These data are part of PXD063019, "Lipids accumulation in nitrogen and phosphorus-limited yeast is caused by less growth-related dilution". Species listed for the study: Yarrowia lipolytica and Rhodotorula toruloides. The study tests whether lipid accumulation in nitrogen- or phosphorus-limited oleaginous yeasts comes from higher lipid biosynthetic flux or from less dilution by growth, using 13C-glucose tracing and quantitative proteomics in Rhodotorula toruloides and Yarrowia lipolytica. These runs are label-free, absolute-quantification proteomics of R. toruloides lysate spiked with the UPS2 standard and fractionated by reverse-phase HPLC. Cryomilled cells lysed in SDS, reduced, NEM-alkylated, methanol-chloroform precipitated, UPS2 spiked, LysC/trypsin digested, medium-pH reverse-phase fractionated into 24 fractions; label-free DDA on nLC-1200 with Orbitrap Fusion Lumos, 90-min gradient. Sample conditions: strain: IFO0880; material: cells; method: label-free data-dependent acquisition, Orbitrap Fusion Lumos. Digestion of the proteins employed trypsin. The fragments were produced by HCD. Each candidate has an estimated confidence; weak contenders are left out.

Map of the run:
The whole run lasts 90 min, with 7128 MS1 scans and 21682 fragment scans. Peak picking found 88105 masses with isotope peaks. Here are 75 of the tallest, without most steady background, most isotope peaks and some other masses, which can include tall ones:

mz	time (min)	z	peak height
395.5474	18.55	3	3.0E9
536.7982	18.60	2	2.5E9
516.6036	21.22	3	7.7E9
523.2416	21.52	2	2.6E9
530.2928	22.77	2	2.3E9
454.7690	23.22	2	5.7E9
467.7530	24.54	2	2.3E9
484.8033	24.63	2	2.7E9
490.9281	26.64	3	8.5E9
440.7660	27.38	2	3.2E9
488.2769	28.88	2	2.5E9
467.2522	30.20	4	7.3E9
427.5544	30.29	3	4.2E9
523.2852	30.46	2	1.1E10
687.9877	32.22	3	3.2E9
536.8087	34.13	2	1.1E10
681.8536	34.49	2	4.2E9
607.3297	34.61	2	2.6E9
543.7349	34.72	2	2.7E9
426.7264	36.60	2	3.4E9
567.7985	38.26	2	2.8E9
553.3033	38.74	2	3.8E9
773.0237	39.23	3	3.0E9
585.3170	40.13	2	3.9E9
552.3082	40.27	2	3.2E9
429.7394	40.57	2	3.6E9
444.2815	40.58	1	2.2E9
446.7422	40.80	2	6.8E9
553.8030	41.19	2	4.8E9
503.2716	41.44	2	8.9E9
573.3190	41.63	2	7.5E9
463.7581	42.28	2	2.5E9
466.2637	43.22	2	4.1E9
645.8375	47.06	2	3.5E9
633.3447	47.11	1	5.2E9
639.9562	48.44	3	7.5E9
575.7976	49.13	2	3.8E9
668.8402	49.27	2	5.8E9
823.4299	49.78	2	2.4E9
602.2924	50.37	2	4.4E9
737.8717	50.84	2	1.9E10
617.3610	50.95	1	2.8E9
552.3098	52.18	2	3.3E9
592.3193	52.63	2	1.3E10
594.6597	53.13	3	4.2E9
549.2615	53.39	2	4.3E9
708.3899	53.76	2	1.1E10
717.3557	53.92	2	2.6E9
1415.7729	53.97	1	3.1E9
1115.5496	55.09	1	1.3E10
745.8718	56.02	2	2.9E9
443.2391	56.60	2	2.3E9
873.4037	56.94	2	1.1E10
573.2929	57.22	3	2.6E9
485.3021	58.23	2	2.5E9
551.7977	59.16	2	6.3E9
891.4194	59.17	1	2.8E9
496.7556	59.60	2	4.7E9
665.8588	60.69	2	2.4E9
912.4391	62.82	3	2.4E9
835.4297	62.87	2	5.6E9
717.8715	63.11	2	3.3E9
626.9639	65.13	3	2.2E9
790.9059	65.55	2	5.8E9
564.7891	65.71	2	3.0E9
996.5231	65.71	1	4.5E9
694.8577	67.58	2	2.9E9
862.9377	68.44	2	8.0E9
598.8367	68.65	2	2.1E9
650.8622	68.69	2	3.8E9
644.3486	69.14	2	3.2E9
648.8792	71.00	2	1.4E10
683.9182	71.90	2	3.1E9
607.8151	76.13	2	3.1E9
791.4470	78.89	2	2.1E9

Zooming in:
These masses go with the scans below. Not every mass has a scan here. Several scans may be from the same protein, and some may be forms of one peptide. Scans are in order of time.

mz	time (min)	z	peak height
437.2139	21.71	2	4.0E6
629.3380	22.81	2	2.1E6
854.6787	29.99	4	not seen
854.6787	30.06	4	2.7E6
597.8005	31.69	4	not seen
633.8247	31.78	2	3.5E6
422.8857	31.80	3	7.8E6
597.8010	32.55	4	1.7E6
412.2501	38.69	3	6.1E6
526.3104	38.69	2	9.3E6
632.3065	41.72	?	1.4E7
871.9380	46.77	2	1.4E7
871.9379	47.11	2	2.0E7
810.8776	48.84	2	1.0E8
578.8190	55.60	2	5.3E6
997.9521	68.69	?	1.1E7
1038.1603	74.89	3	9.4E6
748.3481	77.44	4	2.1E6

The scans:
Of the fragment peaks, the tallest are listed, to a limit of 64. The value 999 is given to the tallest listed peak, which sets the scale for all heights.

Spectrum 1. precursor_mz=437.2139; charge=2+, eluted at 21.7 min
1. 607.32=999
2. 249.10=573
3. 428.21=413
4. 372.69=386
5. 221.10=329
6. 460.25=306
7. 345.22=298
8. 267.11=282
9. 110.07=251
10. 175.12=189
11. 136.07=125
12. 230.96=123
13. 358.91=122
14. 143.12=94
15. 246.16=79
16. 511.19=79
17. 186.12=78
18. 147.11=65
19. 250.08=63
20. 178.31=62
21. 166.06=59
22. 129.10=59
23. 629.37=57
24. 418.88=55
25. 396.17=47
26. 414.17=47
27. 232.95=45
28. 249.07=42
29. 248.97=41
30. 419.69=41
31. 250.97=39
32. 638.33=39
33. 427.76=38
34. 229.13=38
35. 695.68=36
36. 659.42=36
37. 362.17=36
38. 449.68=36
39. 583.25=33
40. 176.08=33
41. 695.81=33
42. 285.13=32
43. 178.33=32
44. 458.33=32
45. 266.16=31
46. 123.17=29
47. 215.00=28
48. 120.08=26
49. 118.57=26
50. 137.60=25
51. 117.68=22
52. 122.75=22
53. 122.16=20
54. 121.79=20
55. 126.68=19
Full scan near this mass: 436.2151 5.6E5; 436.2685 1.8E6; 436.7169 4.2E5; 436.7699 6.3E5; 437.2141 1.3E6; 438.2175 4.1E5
Explained peaks:
110.07  H immonium
120.08  F immonium
175.12  y1
229.13  y2-NH3
246.16  y2
249.10  b2-H2O
267.11  b2
285.13  internal-HF
345.22  y3
362.17  internal-FDV
372.69  y6^2+
414.17  b3
428.21  p-H2O^2+
460.25  y4
511.19  b4-H2O
607.32  y5
Peptide matches:
  EHFDVAR, 0.98

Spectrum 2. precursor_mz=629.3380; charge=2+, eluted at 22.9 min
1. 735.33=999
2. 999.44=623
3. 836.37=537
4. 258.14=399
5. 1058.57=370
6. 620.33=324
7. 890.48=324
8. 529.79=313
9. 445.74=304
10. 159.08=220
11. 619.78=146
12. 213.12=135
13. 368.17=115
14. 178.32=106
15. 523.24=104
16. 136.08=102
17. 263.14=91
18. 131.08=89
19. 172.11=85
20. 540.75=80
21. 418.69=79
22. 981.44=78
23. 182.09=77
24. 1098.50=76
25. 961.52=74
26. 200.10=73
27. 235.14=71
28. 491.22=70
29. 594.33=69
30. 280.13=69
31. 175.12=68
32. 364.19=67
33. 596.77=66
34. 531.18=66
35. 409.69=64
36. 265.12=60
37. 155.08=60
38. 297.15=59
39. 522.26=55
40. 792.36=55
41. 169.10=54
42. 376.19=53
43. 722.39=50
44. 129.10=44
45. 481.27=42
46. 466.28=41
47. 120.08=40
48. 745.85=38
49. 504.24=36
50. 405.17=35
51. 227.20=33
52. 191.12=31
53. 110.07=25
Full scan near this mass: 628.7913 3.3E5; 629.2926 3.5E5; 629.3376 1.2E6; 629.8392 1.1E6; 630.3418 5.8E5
Explained peaks:
172.11  a2
175.12  y1
182.09  b2-H2O
200.10  b2
280.13  b3-NH3
297.15  b3
445.74  y9^2+
466.28  y4
481.27  y10^2+
529.79  y11^2+
594.33  y6
620.33  p-H2O^2+
722.39  y7
890.48  y9
961.52  y10
1058.57  y11
Peptide matches:
  QAPAPAQAGPPPR, 0.99

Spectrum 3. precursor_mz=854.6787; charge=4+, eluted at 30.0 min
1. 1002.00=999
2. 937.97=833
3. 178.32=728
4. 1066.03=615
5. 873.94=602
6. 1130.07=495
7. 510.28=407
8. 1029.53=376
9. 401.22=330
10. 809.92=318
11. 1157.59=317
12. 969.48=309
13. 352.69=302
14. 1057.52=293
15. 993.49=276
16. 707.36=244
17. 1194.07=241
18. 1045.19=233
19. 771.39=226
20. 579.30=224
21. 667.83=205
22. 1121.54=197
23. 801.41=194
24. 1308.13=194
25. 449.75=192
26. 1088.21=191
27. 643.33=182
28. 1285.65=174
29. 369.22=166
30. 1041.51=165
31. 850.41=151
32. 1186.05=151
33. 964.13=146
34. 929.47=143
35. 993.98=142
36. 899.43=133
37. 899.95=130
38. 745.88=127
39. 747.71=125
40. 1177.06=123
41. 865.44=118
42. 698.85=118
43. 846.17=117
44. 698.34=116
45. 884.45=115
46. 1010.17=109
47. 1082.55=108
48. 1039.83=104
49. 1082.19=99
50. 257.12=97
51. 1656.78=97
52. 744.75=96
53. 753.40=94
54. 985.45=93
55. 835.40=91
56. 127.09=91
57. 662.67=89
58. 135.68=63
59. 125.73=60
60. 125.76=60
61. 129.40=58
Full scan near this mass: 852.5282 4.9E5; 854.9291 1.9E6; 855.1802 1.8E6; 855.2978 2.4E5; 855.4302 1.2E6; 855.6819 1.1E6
Explained peaks:
127.09  a2
257.12  internal-QQ
352.69  b8^2+
369.22  y3
401.22  b9^2+
449.75  b10^2+
510.28  b6
579.30  b12^2+
643.33  b13^2+
667.83  y11^2+
698.34  b14-H2O^2+
698.85  b14-NH3^2+
707.36  b14^2+
745.88  y12^2+
753.40  y6
771.39  b15^2+
801.41  y13-NH3^2+
809.92  y13^2+
835.40  b16^2+
850.41  p-NH3^4+
865.44  y14-NH3^2+
873.94  y14^2+
884.45  y7
899.43  b17^2+
929.47  y15-NH3^2+
937.97  y15^2+
969.48  y24^3+
993.49  y16-NH3^2+
1002.00  y16^2+
1029.53  b11
1041.51  b19^2+
1045.19  y26^3+
1057.52  y17-NH3^2+
1066.03  y17^2+
1121.54  y18-NH3^2+
1130.07  y18^2+
1157.59  b12
1194.07  y19^2+
1285.65  b13
1308.13  y21^2+
Peptide matches:
  GPGAARPPPPMQQQQQQQRPPQQMQQQPPR, 0.85
  PGGAARPPPPMQQQQQQQRPPQQMQQQPPR, 0.15
Two adjacent residues could be the other way round.

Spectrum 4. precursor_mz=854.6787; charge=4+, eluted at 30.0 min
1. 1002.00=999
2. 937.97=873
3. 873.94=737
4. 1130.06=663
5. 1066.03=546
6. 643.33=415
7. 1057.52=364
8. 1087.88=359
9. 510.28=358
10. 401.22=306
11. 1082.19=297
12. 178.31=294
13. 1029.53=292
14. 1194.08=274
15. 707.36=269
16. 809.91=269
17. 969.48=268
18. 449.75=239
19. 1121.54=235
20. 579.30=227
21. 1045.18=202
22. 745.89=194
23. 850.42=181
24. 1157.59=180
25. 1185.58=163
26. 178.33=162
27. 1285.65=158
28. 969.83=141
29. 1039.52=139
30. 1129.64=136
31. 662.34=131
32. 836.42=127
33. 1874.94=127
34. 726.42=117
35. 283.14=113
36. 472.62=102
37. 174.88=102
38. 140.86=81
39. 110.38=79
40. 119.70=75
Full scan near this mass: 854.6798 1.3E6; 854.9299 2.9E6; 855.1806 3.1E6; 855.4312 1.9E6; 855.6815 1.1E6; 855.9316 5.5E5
Same precursor as scan 3 and at about the same time. Shared peaks include that scan's y14^2+, y15^2+, y16^2+, y17^2+, y18^2+, y19^2+, y24^3+ and y26^3+.
Explained peaks:
283.14  b4
401.22  b9^2+
449.75  b10^2+
510.28  b6
579.30  b12^2+
643.33  b13^2+
707.36  b14^2+
745.89  y12^2+
809.91  y13^2+
850.42  p-NH3^4+
873.94  y14^2+
937.97  y15^2+
969.48  y24^3+
1002.00  y16^2+
1029.53  b11
1045.18  y26^3+
1057.52  y17-NH3^2+
1066.03  y17^2+
1087.88  y28^3+
1121.54  y18-NH3^2+
1130.06  y18^2+
1157.59  b12
1185.58  y19-NH3^2+
1194.08  y19^2+
1285.65  b13
1874.94  y15
Peptide matches:
  GPGAARPPPPMQQQQQQQRPPQQMQQQPPR, 0.85

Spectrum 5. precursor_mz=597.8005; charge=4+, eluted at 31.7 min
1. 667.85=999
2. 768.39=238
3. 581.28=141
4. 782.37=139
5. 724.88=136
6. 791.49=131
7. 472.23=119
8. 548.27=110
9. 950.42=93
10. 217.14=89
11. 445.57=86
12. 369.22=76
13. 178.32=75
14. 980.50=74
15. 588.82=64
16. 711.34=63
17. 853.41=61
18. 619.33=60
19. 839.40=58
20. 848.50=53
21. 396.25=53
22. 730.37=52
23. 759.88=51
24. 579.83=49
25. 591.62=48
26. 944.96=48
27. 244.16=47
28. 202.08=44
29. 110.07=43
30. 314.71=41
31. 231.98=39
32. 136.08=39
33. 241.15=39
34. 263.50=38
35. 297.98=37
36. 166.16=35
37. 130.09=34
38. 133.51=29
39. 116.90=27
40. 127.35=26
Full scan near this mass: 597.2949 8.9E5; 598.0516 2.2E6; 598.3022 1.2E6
Explained peaks:
202.08  internal-SN
369.22  y3
445.57  y13^3+
619.33  y12^2+
667.85  y13^2+
711.34  b7
724.88  y14^2+
759.88  y15-NH3^2+
768.39  y15^2+
782.37  b8
853.41  b9
944.96  b20^2+
980.50  y10
Peptide matches:
  GDTRPPSAASNPTRPPSAAGMPPR, 0.90

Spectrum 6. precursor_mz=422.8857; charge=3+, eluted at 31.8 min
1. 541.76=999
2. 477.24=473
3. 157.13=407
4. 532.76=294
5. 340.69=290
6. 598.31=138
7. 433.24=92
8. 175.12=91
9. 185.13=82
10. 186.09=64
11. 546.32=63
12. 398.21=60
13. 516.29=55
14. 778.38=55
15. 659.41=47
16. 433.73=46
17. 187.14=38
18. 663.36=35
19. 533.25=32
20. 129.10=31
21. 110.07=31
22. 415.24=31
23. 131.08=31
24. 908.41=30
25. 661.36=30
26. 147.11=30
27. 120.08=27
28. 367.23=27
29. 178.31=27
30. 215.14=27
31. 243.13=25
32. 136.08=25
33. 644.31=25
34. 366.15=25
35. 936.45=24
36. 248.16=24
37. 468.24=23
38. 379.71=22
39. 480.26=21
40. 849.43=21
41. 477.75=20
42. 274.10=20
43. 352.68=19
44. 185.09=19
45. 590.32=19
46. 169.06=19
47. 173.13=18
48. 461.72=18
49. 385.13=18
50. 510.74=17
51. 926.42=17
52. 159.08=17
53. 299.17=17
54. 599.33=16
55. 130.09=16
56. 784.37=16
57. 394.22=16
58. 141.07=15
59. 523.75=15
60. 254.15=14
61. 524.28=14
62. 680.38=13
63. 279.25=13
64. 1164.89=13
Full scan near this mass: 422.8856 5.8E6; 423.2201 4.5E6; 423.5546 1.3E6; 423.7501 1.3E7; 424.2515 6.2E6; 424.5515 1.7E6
Explained peaks:
120.08  F immonium
131.08  internal-SA-CO
141.07  internal-SA-H2O
157.13  a2
159.08  internal-SA
175.12  y1
185.13  b2
215.14  internal-LE-CO
243.13  internal-LE
274.10  internal-SAD
340.69  y5^2+
398.21  y6^2+
415.24  y3-NH3
433.73  y7^2+
468.24  y8-H2O^2+
477.24  y8^2+
516.29  y4-NH3
532.76  y9-H2O^2+
533.25  y9-NH3^2+
541.76  y9^2+
598.31  y10^2+
663.36  y5-NH3
680.38  y5
778.38  y6-NH3
849.43  y7-NH3
936.45  y8-NH3
Peptide matches:
  ALESADFTTRR, 0.99

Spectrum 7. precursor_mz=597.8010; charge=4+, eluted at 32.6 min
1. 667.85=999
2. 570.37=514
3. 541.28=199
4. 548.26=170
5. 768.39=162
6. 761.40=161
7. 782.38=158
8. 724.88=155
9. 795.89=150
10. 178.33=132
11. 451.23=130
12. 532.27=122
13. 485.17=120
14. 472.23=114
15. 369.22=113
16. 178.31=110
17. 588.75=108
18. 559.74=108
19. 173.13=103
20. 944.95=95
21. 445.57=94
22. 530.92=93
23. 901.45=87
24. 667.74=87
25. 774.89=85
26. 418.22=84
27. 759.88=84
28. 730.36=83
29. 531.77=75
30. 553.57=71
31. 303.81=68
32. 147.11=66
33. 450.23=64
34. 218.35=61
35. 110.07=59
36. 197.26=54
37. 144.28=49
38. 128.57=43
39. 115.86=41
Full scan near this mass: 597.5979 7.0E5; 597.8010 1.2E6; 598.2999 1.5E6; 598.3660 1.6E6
Same precursor as scan 5. Recurring here: scan 5's b8, b20^2+, y3, y13^2+, y13^3+, y14^2+ and y15^2+.
Explained peaks:
369.22  y3
445.57  y13^3+
667.85  y13^2+
724.88  y14^2+
759.88  y15-NH3^2+
768.39  y15^2+
782.38  b8
944.95  b20^2+
Peptide matches:
  GDTRPPSAASNPTRPPSAAGMPPR, 0.90

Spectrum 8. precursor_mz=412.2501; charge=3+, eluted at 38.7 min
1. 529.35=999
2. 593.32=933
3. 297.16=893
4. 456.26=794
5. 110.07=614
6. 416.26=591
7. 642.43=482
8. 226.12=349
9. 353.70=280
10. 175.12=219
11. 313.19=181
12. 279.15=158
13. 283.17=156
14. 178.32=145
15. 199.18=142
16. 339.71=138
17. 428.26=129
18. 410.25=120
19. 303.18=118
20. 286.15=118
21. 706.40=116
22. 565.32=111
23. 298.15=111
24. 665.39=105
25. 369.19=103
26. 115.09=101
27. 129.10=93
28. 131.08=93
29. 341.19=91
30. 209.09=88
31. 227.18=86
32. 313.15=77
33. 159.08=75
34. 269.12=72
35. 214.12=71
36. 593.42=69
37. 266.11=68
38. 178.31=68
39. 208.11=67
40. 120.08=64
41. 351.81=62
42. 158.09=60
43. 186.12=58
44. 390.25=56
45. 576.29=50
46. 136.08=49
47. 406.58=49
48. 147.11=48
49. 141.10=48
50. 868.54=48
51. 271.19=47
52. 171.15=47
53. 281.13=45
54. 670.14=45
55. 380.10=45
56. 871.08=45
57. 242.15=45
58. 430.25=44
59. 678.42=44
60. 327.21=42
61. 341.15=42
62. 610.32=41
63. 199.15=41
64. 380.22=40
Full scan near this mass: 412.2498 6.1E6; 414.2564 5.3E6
Explained peaks:
110.07  H immonium
158.09  y1-NH3
175.12  y1
199.18  internal-LI-CO
227.18  internal-LI
242.15  internal-IQ
286.15  y2-NH3
297.16  b5^2+
303.18  y2
327.21  b3
353.70  b6^2+
390.25  y6^2+
406.58  p-NH3^3+
410.25  b7^2+
416.26  y3
428.26  a4
456.26  b4
529.35  y4
565.32  a5
576.29  b5-NH3
593.32  b5
642.43  y5
706.40  b6
Peptide matches:
  RGLEHLIIQR, 0.99

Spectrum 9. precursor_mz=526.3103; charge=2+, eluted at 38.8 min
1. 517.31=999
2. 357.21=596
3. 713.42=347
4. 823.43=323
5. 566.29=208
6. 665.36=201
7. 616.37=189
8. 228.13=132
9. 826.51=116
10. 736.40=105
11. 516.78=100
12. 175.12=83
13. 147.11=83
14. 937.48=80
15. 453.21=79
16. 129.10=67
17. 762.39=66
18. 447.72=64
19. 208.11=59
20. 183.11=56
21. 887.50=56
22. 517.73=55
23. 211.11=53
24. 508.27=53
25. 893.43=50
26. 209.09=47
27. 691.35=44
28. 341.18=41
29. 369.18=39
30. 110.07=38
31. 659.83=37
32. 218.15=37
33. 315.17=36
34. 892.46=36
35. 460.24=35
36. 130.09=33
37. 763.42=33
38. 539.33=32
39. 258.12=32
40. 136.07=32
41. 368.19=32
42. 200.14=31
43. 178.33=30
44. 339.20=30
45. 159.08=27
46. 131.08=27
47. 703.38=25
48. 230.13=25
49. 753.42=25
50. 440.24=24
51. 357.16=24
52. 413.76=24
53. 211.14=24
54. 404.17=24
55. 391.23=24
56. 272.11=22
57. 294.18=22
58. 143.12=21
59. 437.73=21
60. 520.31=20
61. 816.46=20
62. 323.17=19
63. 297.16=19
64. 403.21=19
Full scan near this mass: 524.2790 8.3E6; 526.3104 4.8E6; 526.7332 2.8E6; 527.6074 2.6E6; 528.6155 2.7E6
Explained peaks:
129.10  y1-H2O
130.09  y1-NH3
147.11  y1
200.14  y2-H2O
208.11  b2-H2O
209.09  b2-NH3
211.14  internal-PL
218.15  y2
339.20  b3
357.21  y7^2+
413.76  y8^2+
517.31  p-H2O^2+
616.37  y6
703.38  b7-H2O
713.42  y7
816.46  b8-H2O
826.51  y8
887.50  b9-H2O
Peptide matches:
  QPLPPSTLAK, 0.85
Apparently also in the isolation window: LNSAVIYDR [z=2] - y1 175.12, b2 228.13, b3 315.17, y3 453.21, y4 566.29, y5 665.36, y6 736.40, y7 823.43, y8 937.48

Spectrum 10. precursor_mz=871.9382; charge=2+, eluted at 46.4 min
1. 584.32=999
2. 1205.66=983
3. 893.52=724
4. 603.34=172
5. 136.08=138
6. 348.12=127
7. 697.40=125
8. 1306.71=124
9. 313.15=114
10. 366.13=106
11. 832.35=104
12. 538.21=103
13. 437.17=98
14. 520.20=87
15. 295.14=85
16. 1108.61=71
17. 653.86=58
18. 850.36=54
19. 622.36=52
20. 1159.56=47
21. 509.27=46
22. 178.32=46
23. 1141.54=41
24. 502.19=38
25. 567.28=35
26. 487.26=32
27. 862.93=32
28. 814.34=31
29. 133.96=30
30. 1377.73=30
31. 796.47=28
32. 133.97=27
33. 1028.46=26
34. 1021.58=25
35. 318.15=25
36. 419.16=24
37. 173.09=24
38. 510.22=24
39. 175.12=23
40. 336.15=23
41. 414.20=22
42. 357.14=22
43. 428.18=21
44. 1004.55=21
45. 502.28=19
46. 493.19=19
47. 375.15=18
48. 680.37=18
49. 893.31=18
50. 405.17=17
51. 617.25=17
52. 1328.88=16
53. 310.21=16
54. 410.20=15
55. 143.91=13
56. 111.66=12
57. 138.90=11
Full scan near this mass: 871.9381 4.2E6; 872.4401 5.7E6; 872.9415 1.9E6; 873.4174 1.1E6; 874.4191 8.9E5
Explained peaks:
136.08  Y immonium
173.09  internal-AT
175.12  y1
295.14  internal-PSQ-H2O
310.21  internal-PVL
313.15  internal-PSQ
318.15  internal-YAT-H2O
336.15  internal-YAT
348.12  b3-H2O
366.13  b3
410.20  internal-PSQP
414.20  internal-TPSQ
419.16  b4-H2O
437.17  b4
487.26  y4
509.27  internal-PSQPV
510.22  a5
520.20  b5-H2O
538.21  b5
567.28  y5-NH3
584.32  y5
603.34  y11^2+
617.25  b6-H2O
622.36  internal-PSQPVL
653.86  y12^2+
680.37  y6-NH3
697.40  y6
796.47  y7
832.35  b8-H2O
850.36  b8
862.93  p-H2O^2+
893.52  y8
1004.55  y9-NH3
1021.58  y9
1028.46  b10-H2O
1108.61  y10
1141.54  b11-H2O
1159.56  b11
1205.66  y11
1306.71  y12
Peptide matches:
  DSYATPSQPVLPPSQR, 0.99

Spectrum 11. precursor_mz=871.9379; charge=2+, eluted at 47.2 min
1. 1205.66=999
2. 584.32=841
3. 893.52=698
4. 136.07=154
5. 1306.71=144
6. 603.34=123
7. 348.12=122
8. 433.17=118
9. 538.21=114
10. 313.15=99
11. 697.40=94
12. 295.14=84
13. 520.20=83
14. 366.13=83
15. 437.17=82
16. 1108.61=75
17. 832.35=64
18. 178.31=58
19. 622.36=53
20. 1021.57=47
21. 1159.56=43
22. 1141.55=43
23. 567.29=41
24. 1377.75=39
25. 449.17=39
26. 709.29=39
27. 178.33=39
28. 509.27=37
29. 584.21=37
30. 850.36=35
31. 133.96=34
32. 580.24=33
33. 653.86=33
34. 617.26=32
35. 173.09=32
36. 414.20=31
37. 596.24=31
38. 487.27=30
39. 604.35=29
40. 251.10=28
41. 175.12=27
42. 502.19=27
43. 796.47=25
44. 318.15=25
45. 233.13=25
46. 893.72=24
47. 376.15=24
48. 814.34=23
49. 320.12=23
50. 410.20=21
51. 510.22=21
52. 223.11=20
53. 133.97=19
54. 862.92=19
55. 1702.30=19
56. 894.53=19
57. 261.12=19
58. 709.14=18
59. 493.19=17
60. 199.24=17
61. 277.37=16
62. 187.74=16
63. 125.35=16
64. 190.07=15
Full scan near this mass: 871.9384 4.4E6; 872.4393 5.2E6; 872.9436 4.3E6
Same precursor as scan 10. The peaks in common include that scan's y6, y7, y8, y10, y11, y11^2+, y12 and y12^2+.
Explained peaks:
136.07  Y immonium
173.09  internal-AT
175.12  y1
223.11  internal-SY-CO
251.10  internal-SY
295.14  internal-PSQ-H2O
313.15  internal-PSQ
348.12  b3-H2O
366.13  b3
410.20  internal-PSQP
414.20  internal-TPSQ
437.17  b4
487.27  y4
509.27  internal-PSQPV
520.20  b5-H2O
538.21  b5
567.29  y5-NH3
584.32  y5
603.34  y11^2+
617.26  b6-H2O
622.36  internal-PSQPVL
653.86  y12^2+
697.40  y6
796.47  y7
832.35  b8-H2O
850.36  b8
893.52  y8
1108.61  y10
1141.55  b11-H2O
1159.56  b11
1205.66  y11
1306.71  y12
1377.75  y13
Peptide matches:
  DSYATPSQPVLPPSQR, 0.99

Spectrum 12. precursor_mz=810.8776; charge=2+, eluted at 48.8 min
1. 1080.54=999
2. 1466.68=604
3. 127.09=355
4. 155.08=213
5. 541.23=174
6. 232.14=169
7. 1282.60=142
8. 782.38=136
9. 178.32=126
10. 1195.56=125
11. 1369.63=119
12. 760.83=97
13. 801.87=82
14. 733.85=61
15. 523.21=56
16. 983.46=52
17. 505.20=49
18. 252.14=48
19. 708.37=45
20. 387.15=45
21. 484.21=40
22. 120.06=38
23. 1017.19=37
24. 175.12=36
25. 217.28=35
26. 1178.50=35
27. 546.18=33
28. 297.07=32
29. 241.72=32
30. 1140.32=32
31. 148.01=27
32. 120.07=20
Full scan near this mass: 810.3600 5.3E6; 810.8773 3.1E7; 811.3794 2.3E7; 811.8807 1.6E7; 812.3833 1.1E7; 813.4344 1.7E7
Explained peaks:
127.09  a2
155.08  b2
175.12  y1
232.14  y2
252.14  b3
387.15  internal-PSSD
484.21  internal-PPSSD
523.21  b6-H2O
541.23  b6
708.37  y6
733.85  y14^2+
782.38  y15^2+
801.87  p-H2O^2+
1080.54  y10
1195.56  y11
1282.60  y12
1369.63  y13
1466.68  y14
Peptide matches:
  GPPSSDPSTSTLFDGR, 0.99

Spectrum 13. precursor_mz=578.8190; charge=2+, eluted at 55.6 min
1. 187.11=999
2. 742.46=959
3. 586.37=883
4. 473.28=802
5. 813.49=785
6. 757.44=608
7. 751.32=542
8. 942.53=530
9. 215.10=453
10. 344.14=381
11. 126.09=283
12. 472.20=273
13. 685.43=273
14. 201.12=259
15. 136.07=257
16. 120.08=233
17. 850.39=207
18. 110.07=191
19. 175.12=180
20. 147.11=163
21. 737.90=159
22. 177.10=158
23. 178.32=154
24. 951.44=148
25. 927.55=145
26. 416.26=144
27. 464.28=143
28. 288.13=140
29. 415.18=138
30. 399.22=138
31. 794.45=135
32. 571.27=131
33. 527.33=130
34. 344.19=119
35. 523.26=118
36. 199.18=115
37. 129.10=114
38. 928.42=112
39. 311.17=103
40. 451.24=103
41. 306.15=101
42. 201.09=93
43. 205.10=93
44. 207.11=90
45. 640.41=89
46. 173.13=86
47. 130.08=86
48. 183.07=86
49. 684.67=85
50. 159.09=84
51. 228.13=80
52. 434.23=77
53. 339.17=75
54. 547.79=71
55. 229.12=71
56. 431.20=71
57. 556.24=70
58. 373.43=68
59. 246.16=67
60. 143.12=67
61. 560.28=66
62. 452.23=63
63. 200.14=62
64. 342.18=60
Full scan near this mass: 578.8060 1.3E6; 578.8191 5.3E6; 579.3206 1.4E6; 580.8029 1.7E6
Explained peaks:
175.12  y1
183.07  internal-EA-H2O
187.11  a2
201.09  internal-EA
201.12  internal-VE-CO
215.10  b2
228.13  internal-AGV
229.12  internal-VE
246.16  y2
344.14  b3
415.18  b4
416.26  y4
472.20  b5
473.28  y5
571.27  b6
586.37  y6
685.43  y7
742.46  y8
813.49  y9
942.53  y10
Peptide matches:
  DVEAGVIGGIAR, 0.99

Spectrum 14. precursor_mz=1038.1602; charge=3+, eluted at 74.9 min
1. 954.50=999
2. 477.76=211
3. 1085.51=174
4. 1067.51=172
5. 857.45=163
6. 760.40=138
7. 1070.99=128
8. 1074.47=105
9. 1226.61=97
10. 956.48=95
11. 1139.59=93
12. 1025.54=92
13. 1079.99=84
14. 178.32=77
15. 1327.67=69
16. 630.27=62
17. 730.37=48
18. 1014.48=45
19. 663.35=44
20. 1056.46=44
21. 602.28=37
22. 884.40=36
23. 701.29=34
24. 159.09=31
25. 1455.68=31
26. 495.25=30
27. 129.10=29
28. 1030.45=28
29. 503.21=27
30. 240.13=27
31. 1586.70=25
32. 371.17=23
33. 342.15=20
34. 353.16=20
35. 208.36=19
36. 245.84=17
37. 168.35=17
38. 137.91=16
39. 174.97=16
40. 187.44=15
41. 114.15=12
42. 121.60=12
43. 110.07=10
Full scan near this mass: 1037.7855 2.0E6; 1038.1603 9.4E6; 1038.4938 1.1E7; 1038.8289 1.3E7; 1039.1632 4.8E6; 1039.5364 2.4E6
Explained peaks:
129.10  y1-H2O
159.09  W immonium
353.16  internal-PSW-H2O
371.17  internal-PSW
477.76  y9^2+
495.25  y4
503.21  internal-PEEF
602.28  internal-PEEFV
630.27  internal-PSWMQ
663.35  y6
760.40  y7
857.45  y8
884.40  b15-H2O^2+
954.50  y9
1014.48  y19^2+
1025.54  y10
1067.51  b9-H2O
1070.99  b19-H2O^2+
1079.99  b19^2+
1085.51  b9
1139.59  y11
1226.61  y12
1327.67  y13
1455.68  b12
1586.70  b13
Peptide matches:
  EPEKPEEFVPSWMQATSNAPPPPAFSNK, 0.90

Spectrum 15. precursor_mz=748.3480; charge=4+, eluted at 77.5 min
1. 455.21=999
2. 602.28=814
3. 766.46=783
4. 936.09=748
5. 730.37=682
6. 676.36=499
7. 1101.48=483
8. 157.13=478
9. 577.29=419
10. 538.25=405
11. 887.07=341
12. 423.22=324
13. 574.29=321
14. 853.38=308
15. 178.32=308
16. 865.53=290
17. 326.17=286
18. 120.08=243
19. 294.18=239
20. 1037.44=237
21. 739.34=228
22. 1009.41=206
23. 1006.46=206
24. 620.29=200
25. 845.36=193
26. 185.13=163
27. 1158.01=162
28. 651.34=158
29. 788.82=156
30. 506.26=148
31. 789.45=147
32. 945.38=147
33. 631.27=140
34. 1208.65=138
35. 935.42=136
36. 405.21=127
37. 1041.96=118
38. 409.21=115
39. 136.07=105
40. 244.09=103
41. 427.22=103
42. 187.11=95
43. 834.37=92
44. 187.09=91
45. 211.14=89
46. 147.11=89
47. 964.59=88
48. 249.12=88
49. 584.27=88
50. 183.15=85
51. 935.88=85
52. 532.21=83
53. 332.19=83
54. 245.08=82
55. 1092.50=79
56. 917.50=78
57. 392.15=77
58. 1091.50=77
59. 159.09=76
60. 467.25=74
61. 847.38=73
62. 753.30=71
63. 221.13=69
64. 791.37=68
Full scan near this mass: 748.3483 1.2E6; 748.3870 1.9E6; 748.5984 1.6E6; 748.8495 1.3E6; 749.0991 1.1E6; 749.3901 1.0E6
Explained peaks:
120.08  F immonium
147.11  y1
157.13  a2
185.13  b2
332.19  b3
506.26  y5
577.29  y6
651.34  y13^2+
676.36  y7
789.45  y8
917.50  y9
1006.46  y20^2+
1092.50  y22^2+
Peptide matches:
  AIFTGESTTANGDMAALPTADQLVAASSNK, carrying a calcium ion in place of two protons (+37.947 Da) at an undetermined site, 0.40

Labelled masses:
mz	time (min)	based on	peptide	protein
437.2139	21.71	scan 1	EHFDVAR	BY PROTMAP: gi|342319140|gb|EGU11091.1| putative Clathrin-coated vesicle protein [Rhodotorula glutinis ATCC 204091] (A0A0K3C9Z6)
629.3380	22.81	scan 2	QAPAPAQAGPPPR	Protein transport protein sec16 (A0A0K3CCZ0)
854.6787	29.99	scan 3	GPGAARPPPPMQQQQQQQRPPQQMQQQPPR	Protein transport protein sec16 (A0A0K3CCZ0)
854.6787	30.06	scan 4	GPGAARPPPPMQQQQQQQRPPQQMQQQPPR	Protein transport protein sec16 (A0A0K3CCZ0)
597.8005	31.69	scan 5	GDTRPPSAASNPTRPPSAAGMPPR	Protein transport protein sec16 (A0A0K3CCZ0)
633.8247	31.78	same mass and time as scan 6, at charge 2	ALESADFTTRR	BY PROTMAP: gi|342319140|gb|EGU11091.1| putative Clathrin-coated vesicle protein [Rhodotorula glutinis ATCC 204091] (A0A0K3C9Z6)
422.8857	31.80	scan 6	ALESADFTTRR	BY PROTMAP: gi|342319140|gb|EGU11091.1| putative Clathrin-coated vesicle protein [Rhodotorula glutinis ATCC 204091] (A0A0K3C9Z6)
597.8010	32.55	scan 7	GDTRPPSAASNPTRPPSAAGMPPR	Protein transport protein sec16 (A0A0K3CCZ0)
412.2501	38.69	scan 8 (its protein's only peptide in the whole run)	RGLEHLIIQR	Chromatin remodeling complex subunit (A0A2T0A5F8) (rests on one peptide)
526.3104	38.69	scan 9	QPLPPSTLAK	Protein transport protein sec16 (A0A0K3CCZ0)
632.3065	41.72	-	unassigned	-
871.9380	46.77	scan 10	DSYATPSQPVLPPSQR	Protein transport protein sec16 (A0A0K3CCZ0)
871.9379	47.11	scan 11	DSYATPSQPVLPPSQR	Protein transport protein sec16 (A0A0K3CCZ0)
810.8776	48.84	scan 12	GPPSSDPSTSTLFDGR	Protein transport protein sec16 (A0A0K3CCZ0)
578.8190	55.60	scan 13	DVEAGVIGGIAR	BY PROTMAP: gi|342319140|gb|EGU11091.1| putative Clathrin-coated vesicle protein [Rhodotorula glutinis ATCC 204091] (A0A0K3C9Z6)
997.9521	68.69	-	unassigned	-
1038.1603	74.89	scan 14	EPEKPEEFVPSWMQATSNAPPPPAFSNK	Protein transport protein sec16 (A0A0K3CCZ0)
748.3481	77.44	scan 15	AIFTGESTTANGDMAALPTADQLVAASSNK, carrying a calcium ion in place of two protons (+37.947 Da) at an undetermined site (only a guess)	Protein transport protein sec16 (A0A0K3CCZ0), if the peptide is right

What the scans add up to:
- Scans 1, 6 and 13: 3 peptides of BY PROTMAP: gi|342319140|gb|EGU11091.1| putative Clathrin-coated vesicle protein [Rhodotorula glutinis ATCC 204091] (FGENESH: predicted gene_3.5, A0A0K3C9Z6). These scans cover residues 176-187, 1113-1123 and 2210-2216 of its 2945 residues.
- Scans 2, 3, 4, 5, 7, 9, 10, 11, 12 and 14: 7 peptides of Protein transport protein sec16 (FGENESH: predicted gene_6.397, A0A0K3CCZ0). These scans cover residues 11-26, 629-641, 770-785, 853-880, 984-1013, 1609-1618 and 2215-2238 of its 2264 residues. Scan 15 may belong here too.